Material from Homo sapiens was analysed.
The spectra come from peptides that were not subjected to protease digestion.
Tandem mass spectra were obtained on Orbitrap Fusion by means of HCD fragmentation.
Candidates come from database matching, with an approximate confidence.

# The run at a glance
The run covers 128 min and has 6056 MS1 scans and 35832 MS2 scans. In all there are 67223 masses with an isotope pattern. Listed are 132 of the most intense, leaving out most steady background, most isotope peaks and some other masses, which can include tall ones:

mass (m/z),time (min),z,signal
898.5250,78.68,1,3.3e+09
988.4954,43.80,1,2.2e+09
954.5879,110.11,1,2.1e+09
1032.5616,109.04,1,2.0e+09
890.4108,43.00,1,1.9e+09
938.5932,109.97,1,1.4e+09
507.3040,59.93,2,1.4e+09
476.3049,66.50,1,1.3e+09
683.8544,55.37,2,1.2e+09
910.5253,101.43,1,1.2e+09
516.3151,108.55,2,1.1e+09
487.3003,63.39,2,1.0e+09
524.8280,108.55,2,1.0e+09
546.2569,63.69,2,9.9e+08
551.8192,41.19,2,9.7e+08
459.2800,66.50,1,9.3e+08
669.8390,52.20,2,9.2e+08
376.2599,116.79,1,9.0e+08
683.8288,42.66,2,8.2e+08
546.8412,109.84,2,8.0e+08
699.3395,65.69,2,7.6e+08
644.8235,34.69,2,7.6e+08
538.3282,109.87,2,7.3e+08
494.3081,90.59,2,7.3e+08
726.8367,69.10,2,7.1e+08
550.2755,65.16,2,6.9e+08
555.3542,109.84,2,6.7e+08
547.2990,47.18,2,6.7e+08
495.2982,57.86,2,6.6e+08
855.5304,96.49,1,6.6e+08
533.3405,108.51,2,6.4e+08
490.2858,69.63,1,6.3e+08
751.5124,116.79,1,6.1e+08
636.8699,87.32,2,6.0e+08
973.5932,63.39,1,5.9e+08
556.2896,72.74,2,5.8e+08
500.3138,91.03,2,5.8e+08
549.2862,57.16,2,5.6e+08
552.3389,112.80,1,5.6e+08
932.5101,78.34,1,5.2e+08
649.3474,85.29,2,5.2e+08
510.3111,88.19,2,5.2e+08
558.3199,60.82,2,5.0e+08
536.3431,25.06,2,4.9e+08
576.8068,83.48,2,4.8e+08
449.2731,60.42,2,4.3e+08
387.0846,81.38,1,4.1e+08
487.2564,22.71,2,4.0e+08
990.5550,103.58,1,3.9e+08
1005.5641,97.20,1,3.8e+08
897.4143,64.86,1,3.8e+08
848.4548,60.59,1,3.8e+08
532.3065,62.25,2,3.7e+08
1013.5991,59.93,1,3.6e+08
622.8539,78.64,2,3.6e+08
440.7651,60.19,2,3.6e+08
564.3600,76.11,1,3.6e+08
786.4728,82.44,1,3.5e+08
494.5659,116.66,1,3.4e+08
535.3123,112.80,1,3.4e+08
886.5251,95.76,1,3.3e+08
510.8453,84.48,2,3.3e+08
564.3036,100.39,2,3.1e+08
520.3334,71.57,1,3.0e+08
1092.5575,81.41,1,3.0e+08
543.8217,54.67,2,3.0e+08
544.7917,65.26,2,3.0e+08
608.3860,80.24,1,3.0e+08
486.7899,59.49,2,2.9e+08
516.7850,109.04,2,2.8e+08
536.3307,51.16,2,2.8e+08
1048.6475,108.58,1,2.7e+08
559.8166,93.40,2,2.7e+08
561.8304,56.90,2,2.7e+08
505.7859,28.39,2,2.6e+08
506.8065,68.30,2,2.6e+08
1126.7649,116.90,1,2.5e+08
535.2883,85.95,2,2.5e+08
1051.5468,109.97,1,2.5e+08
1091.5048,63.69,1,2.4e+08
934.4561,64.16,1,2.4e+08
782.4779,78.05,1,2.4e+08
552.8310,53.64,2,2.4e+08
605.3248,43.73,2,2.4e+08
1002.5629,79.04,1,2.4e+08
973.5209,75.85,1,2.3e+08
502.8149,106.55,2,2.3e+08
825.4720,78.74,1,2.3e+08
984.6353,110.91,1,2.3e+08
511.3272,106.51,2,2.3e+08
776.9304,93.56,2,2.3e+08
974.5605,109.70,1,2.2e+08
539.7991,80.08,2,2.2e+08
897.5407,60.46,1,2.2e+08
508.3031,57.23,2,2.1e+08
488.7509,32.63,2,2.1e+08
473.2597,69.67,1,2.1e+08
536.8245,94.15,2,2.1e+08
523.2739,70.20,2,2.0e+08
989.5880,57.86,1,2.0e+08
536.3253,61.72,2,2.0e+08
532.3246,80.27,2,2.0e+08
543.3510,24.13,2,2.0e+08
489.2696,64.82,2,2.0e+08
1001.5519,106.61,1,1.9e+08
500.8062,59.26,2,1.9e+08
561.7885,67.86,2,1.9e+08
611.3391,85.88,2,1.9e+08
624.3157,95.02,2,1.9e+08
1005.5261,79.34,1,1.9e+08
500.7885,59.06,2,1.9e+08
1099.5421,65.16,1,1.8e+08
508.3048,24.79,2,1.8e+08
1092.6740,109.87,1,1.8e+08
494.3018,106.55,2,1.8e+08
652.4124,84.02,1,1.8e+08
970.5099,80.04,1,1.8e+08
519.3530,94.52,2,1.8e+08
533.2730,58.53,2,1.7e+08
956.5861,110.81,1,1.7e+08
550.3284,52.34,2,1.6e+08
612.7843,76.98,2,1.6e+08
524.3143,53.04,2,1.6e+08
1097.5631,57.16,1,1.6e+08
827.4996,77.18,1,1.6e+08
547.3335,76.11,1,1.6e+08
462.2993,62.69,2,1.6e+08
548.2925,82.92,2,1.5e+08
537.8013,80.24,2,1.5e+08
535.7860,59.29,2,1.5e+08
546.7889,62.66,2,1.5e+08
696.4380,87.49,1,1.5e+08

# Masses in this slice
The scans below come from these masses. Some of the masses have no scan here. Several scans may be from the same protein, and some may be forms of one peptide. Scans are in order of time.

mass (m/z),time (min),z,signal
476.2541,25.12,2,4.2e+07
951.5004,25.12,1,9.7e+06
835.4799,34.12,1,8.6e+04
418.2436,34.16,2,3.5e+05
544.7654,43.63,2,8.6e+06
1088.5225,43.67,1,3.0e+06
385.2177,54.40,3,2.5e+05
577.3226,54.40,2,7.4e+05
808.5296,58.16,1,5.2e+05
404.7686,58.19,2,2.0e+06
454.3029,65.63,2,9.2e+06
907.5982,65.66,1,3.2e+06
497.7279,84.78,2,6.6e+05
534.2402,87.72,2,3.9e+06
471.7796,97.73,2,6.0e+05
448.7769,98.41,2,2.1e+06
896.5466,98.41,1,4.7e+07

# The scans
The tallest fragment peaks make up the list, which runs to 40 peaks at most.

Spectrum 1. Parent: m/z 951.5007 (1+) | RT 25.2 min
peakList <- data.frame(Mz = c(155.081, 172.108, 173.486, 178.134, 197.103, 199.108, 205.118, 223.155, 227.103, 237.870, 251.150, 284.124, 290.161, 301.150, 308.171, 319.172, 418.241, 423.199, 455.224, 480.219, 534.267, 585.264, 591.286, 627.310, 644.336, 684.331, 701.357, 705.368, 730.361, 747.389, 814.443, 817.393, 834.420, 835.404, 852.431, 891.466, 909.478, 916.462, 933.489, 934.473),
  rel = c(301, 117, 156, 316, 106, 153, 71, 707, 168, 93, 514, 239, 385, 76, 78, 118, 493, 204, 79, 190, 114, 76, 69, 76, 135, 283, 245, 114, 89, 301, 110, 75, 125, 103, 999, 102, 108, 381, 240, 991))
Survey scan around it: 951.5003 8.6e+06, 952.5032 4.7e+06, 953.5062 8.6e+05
Best candidate: HLGPEGRSV
Confidence in the match: 0.99
Protein: Transmembrane protein 276 (TMEM276, P0DTL5)
Annotation:
- 155.08: int GP
- 199.11: int PE-CO
- 205.12: y(2)
- 223.16: a(2)
- 227.10: int PE
- 251.15: b(2)
- 284.12: int GPE
- 308.17: b(3)
- 418.24: y(4)
- 534.27: b(5)
- 591.29: b(6)
- 627.31: y(6)-NH3
- 644.34: y(6)
- 684.33: y(7)-NH3
- 701.36: y(7)
- 730.36: b(7)-NH3
- 747.39: b(7)
- 814.44: y(8)
- 817.39: b(8)-NH3
- 834.42: b(8)
- 933.49: parent-H2O
- 934.47: parent-NH3

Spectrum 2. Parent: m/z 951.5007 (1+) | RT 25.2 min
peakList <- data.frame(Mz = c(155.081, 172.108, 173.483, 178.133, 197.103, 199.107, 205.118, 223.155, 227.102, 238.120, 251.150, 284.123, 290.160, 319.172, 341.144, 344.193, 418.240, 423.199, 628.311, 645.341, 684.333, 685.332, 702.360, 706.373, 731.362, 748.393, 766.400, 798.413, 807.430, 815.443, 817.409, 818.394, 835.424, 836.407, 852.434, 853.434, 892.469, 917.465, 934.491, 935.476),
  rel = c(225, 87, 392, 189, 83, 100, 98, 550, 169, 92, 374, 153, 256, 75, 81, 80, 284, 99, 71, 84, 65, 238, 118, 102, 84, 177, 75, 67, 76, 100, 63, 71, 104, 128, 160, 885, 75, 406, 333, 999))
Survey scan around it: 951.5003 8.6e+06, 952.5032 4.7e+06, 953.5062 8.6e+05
Same precursor as scan 1 and at about the same time. Recurring here: scan 1's b(2), y(2) and y(4).
Best candidate: HLGPEGRSV
Confidence in the match: 0.90
Protein: Transmembrane protein 276 (TMEM276, P0DTL5)
Annotation:
- 205.12: y(2)
- 223.16: a(2)
- 251.15: b(2)
- 284.12: int GPE
- 341.14: int GPEG
- 418.24: y(4)
- 684.33: y(7)-NH3
- 817.41: b(8)-NH3
- 934.49: parent-NH3

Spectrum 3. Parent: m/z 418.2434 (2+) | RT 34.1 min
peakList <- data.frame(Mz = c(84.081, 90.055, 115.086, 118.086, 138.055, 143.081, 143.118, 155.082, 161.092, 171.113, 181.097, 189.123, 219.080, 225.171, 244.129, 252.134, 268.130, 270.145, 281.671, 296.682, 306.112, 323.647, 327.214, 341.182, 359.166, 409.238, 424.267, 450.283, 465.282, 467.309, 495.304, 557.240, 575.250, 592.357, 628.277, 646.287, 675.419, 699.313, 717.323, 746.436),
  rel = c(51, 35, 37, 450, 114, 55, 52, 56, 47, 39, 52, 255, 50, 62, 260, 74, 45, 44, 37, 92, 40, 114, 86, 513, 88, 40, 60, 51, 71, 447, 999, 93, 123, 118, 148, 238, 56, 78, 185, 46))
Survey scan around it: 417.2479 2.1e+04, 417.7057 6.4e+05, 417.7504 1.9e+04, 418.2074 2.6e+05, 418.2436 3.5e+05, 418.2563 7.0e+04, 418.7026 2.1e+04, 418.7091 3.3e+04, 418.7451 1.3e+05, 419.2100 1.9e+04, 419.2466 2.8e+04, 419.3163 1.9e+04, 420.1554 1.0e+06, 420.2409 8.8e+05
Best candidate: RLGPAPPGA
Confidence in the match: 0.95
Protein: Insulin receptor substrate 1 (IRS1, P35568)
Annotation:
- 90.06: y(1)
- 143.12: int LG-CO
- 155.08: int GP
- 171.11: int LG
- 244.13: y(3)
- 252.13: int PPG
- 296.68: b(6) 2+
- 327.21: b(3)
- 341.18: y(4)
- 409.24: parent-H2O 2+
- 424.27: b(4)
- 467.31: a(5)
- 495.30: b(5)
- 592.36: b(6)
- 746.44: b(8)

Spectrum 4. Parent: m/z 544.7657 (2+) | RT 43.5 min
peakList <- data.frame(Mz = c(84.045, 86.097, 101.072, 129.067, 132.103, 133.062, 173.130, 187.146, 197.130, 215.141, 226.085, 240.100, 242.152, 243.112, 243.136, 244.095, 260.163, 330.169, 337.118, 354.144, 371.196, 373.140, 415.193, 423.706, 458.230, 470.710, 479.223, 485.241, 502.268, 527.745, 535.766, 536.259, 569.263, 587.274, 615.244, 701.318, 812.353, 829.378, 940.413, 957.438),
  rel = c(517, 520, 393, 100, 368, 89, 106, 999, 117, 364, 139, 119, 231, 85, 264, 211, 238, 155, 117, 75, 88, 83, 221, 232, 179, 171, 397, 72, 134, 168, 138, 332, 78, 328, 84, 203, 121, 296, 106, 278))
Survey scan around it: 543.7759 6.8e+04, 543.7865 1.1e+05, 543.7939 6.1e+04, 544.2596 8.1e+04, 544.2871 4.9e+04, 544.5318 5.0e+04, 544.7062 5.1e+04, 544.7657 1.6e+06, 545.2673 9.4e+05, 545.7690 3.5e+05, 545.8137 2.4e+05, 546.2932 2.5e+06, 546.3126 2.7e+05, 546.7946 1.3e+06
Best candidate: TLDQENQQL
Confidence in the match: 0.99
Protein: Kinesin-like protein KIFC1 (KIFC1, Q9BW19)
Annotation:
- 84.05: imm. E-H2O
- 86.10: imm. L/I
- 101.07: imm. Q
- 132.10: y(1)
- 187.15: a(2)
- 197.13: b(2)-H2O
- 215.14: b(2)
- 242.15: y(2)-H2O
- 243.11: int NQ
- 243.14: y(2)-NH3
- 244.10: int DQ
- 260.16: y(2)
- 330.17: b(3)
- 371.20: y(3)-NH3
- 373.14: int DQE
- 458.23: b(4)
- 485.24: y(4)-NH3
- 502.27: y(4)
- 535.77: parent-H2O 2+
- 536.26: parent-NH3 2+
- 569.26: b(5)-H2O
- 587.27: b(5)
- 701.32: b(6)
- 812.35: b(7)-NH3
- 829.38: b(7)
- 940.41: b(8)-NH3
- 957.44: b(8)

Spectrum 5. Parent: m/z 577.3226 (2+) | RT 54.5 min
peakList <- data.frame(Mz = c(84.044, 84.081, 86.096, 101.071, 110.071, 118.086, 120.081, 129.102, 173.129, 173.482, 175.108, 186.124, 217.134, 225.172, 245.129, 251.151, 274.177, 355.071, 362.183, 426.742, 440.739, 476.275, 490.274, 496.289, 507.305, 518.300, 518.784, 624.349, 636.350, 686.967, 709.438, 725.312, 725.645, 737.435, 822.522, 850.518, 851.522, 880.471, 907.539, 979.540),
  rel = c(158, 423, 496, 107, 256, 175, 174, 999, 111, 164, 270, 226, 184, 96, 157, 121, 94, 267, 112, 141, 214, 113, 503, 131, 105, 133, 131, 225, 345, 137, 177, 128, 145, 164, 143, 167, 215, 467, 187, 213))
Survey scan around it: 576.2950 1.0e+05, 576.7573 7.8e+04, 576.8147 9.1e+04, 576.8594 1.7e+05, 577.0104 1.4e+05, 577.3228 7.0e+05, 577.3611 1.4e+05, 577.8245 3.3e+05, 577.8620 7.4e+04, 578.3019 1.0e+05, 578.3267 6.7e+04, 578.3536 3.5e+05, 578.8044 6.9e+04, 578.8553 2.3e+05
Best candidate: KQHLEPFVGV
Confidence in the match: 0.99
Protein: Ubiquitin carboxyl-terminal hydrolase 47 (USP47, Q96K76)
Annotation:
- 84.04: imm. E-H2O
- 84.08: imm. K-NH3
- 86.10: imm. L/I
- 101.07: imm. Q
- 110.07: imm. H
- 118.09: y(1)
- 120.08: imm. F
- 175.11: y(2)
- 217.13: int PF-CO
- 245.13: int PF
- 251.15: int HL
- 274.18: y(3)
- 440.74: b(7) 2+
- 490.27: b(8) 2+
- 507.31: b(4)
- 518.30: y(5)
- 518.78: b(9) 2+
- 636.35: b(5)
- 880.47: b(7)
- 979.54: b(8)
Likely interfering peptide: RIPEQILGKV, 2+, precursor 576.86. Ions: b(4) 496.29, b(5) 624.35, b(6) 737.44, b(7) 850.52, b(8) 907.54

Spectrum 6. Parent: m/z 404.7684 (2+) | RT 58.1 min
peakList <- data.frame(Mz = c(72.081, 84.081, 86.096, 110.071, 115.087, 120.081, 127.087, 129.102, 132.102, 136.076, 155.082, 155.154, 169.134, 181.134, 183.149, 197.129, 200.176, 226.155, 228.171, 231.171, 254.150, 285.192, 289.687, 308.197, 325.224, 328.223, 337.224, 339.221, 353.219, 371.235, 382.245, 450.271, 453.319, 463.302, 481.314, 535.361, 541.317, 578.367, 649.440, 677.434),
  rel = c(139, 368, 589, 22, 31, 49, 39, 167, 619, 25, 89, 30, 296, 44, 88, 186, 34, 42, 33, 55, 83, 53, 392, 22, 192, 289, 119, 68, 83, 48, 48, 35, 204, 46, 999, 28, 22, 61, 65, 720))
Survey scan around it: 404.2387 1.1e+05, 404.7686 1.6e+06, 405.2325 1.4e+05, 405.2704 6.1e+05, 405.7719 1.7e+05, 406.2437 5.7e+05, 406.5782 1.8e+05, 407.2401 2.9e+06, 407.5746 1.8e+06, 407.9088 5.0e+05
Best candidate: KVGPVPVL
Confidence in the match: 0.99
Protein: Protein transport protein Sec61 subunit beta (SEC61B, P60468)
Annotation:
- 72.08: imm. V
- 84.08: imm. K-NH3
- 86.10: imm. L/I
- 127.09: int GP-CO
- 132.10: y(1)
- 155.08: int GP
- 169.13: int PV-CO
- 197.13: int PV
- 200.18: a(2)
- 228.17: b(2)
- 231.17: y(2)
- 254.15: int VGP
- 285.19: b(3)
- 289.69: b(6) 2+
- 328.22: y(3)
- 339.22: b(7) 2+
- 353.22: int VGPV
- 382.25: b(4)
- 453.32: a(5)
- 463.30: b(5)-H2O
- 481.31: b(5)
- 578.37: b(6)
- 649.44: a(7)
- 677.43: b(7)

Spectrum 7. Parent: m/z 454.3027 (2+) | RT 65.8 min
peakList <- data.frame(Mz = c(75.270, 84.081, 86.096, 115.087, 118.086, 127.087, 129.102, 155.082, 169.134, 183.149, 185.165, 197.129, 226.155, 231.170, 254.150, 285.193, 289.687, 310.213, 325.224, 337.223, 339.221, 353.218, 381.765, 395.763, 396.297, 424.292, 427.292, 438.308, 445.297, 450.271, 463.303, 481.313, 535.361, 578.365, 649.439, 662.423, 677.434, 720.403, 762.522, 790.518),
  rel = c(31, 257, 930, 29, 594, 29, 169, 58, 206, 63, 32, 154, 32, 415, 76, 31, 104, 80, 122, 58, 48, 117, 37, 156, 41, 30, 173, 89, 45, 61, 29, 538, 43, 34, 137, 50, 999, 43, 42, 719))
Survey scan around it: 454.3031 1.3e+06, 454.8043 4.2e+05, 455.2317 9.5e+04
Against scan 6, the neutral mass is about 99.07 Da heavier. Shared peaks include scan 6's b(3), b(5), b(6), b(6) 2+, b(7) and b(7) 2+. Shifted by that mass: scan 6's y(1) to 231.17 (y(2) here), y(3) to 427.29 (y(4) here).
Best candidate: KVGPVPVLV
Confidence in the match: 0.99
Protein: Protein transport protein Sec61 subunit beta (SEC61B, P60468)
Annotation:
- 84.08: imm. K-NH3
- 86.10: imm. L/I
- 118.09: y(1)
- 127.09: int GP-CO
- 155.08: int GP
- 169.13: int PV-CO
- 197.13: int PV
- 231.17: y(2)
- 254.15: int VGP
- 285.19: b(3)
- 289.69: b(6) 2+
- 310.21: int PVL
- 339.22: b(7) 2+
- 353.22: int VGPV
- 395.76: b(8) 2+
- 427.29: y(4)
- 445.30: parent-H2O 2+
- 463.30: b(5)-H2O
- 481.31: b(5)
- 578.37: b(6)
- 649.44: a(7)
- 677.43: b(7)
- 762.52: a(8)
- 790.52: b(8)

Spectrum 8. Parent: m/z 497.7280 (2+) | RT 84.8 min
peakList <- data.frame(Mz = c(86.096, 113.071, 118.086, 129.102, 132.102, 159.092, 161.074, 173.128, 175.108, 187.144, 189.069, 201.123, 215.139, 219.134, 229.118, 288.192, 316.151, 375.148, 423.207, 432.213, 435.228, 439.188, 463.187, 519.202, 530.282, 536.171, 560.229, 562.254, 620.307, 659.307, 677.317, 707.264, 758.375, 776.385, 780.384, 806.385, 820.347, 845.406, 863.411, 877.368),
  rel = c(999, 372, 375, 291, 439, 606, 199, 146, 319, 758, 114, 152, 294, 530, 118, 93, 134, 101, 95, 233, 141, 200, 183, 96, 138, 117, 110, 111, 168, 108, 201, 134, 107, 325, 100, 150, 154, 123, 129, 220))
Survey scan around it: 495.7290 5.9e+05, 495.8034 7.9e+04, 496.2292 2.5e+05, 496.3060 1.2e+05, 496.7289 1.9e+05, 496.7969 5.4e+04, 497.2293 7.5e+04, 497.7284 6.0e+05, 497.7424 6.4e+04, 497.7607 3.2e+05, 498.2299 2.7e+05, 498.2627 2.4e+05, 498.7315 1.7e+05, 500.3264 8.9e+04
Best candidate: GMWGGAM[+15.9949]LGV
Confidence in the match: 0.99
Protein: Transmembrane protein 276 (TMEM276, P0DTL5)
Annotation:
- 86.10: imm. L/I
- 118.09: y(1)
- 159.09: imm. W
- 161.07: a(2)
- 175.11: y(2)
- 189.07: b(2)
- 288.19: y(3)
- 375.15: b(3)
- 435.23: y(4)
- 560.23: b(6)
- 620.31: y(7)
- 707.26: b(7)
- 806.39: y(8)
- 820.35: b(8)
- 877.37: b(9)
Likely interfering peptide: TLSDIM[+15.9949]VSL, 2+, precursor 497.76. Ions: y(1) 132.10, b(2) 215.14, y(2) 219.13, b(5) 530.28, b(6) 677.32, b(7) 776.39, y(7) 780.38

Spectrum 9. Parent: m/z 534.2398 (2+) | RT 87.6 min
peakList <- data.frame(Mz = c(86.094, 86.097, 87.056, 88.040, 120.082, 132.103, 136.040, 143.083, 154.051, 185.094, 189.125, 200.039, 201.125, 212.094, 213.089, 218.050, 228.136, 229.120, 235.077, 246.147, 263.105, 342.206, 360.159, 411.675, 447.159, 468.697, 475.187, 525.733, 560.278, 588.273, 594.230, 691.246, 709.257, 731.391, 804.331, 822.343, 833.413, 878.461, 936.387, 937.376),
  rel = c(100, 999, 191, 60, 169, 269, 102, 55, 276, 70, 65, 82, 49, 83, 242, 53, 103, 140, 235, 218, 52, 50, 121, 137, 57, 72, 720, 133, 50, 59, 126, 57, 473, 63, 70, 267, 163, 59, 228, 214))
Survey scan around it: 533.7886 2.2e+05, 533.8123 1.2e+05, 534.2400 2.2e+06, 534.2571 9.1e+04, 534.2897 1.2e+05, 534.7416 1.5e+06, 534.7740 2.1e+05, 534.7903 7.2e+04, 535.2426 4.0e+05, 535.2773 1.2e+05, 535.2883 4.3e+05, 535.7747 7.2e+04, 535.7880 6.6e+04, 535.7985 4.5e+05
Best candidate: SM[+15.9949]PDFDLNL
Confidence in the match: 0.99
Protein: Neuroblast differentiation-associated protein AHNAK (AHNAK, Q09666)
Annotation:
- 86.10: imm. L/I
- 87.06: imm. N
- 88.04: imm. D
- 120.08: imm. F
- 132.10: y(1)
- 185.09: int PD-CO
- 213.09: int PD
- 228.14: y(2)-H2O
- 229.12: y(2)-NH3
- 235.08: b(2)
- 246.15: y(2)
- 263.11: int DF
- 342.21: y(3)-NH3
- 360.16: int PDF
- 447.16: b(4)
- 475.19: int PDFD
- 525.73: parent-NH3 2+
- 588.27: int PDFDL
- 594.23: b(5)
- 691.25: b(6)-H2O
- 709.26: b(6)
- 804.33: b(7)-H2O
- 822.34: b(7)
- 833.41: y(7)
- 936.39: b(8)

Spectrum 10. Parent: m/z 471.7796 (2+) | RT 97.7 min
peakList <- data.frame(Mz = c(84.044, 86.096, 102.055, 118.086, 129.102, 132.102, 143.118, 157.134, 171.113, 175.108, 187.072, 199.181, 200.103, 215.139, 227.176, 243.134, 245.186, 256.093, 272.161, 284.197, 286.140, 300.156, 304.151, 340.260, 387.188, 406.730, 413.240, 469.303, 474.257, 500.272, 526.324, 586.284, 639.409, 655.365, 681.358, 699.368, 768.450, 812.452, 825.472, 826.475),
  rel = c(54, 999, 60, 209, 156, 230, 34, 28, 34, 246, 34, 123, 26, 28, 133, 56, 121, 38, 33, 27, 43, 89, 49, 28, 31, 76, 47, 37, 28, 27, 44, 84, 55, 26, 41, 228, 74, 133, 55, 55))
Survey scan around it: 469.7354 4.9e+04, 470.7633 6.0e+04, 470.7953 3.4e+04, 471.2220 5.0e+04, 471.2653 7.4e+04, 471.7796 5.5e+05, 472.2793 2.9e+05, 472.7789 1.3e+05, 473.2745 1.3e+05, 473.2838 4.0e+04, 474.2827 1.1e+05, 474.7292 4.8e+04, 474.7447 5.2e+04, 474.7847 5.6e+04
Best candidate: LLLEGLEGV
Confidence in the match: 0.99
Protein: Gasdermin-D (GSDMD, P57764)
Annotation:
- 84.04: imm. E-H2O
- 86.10: imm. L/I
- 102.06: imm. E
- 118.09: y(1)
- 143.12: int GL-CO
- 171.11: int GL
- 175.11: y(2)
- 187.07: int EG
- 199.18: a(2)
- 215.14: int LE-CO
- 227.18: b(2)
- 243.13: int LE
- 286.14: y(3)-H2O
- 300.16: int LEG
- 304.15: y(3)
- 340.26: b(3)
- 413.24: int LLEG
- 469.30: b(4)
- 474.26: y(5)
- 526.32: b(5)
- 639.41: b(6)
- 768.45: b(7)
- 825.47: b(8)
- 826.48: b(8) iso1

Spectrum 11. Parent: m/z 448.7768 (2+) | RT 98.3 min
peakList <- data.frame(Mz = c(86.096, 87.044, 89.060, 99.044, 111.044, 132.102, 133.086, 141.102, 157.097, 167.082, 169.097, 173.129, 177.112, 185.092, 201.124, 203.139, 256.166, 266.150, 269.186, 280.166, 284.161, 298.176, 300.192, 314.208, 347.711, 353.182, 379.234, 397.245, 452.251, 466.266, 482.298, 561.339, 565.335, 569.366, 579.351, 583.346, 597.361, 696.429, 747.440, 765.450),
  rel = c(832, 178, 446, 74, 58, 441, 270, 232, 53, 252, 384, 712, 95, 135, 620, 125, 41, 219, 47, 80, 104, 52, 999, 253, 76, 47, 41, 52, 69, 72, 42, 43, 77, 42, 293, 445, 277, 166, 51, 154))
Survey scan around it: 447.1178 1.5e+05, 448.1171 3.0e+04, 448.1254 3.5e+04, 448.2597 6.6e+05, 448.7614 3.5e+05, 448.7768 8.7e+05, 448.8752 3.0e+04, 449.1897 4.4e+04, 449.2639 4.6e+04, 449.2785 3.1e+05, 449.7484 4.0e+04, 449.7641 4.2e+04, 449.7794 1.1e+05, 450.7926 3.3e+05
Best candidate: SLVSIPPAL
Confidence in the match: 0.85
Other contenders: other, probability 0.15
Annotation:
- 86.10: imm. L/I
- 132.10: y(1)
- 141.10: int PA-CO
- 169.10: int PA
- 173.13: a(2)
- 201.12: b(2)
- 203.14: y(2)
- 266.15: int PPA
- 280.17: int SIP-H2O
- 298.18: int SIP
- 300.19: b(3)
- 379.23: y(4)-H2O
- 397.25: y(4)
- 482.30: b(5)-H2O
- 569.37: a(6)
- 579.35: b(6)-H2O
- 597.36: b(6)
- 696.43: y(7)
- 747.44: b(8)-H2O
- 765.45: b(8)

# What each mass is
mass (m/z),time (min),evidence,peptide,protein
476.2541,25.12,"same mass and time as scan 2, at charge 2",HLGPEGRSV,TMEM276
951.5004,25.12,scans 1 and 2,HLGPEGRSV,TMEM276
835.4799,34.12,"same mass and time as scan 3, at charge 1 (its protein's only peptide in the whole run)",RLGPAPPGA,IRS1 (rests on one peptide)
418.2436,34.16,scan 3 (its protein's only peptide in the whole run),RLGPAPPGA,IRS1 (rests on one peptide)
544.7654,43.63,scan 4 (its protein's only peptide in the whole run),TLDQENQQL,KIFC1 (rests on one peptide)
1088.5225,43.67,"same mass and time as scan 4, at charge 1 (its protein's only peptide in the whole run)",TLDQENQQL,KIFC1 (rests on one peptide)
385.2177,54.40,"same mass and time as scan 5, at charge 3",KQHLEPFVGV,USP47
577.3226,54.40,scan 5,KQHLEPFVGV,USP47
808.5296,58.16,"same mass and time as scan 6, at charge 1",KVGPVPVL,SEC61B
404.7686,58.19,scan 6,KVGPVPVL,SEC61B
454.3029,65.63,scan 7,KVGPVPVLV,SEC61B
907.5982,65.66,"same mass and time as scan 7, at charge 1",KVGPVPVLV,SEC61B
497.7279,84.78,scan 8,GMWGGAM[+15.9949]LGV,TMEM276
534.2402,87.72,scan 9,SM[+15.9949]PDFDLNL,AHNAK
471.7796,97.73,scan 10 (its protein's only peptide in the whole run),LLLEGLEGV,GSDMD (rests on one peptide)
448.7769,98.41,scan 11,SLVSIPPAL,-
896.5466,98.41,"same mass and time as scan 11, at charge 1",SLVSIPPAL,-

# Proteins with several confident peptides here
- Scans 1, 2 and 8: 2 peptides of Transmembrane protein 276 (TMEM276, P0DTL5). These scans cover residues 106-114 and 139-148 of its 192 residues.
- Scans 6 and 7: 2 peptides of Protein transport protein Sec61 subunit beta (SEC61B, P60468). These scans cover residues 67-75 of its 96 residues.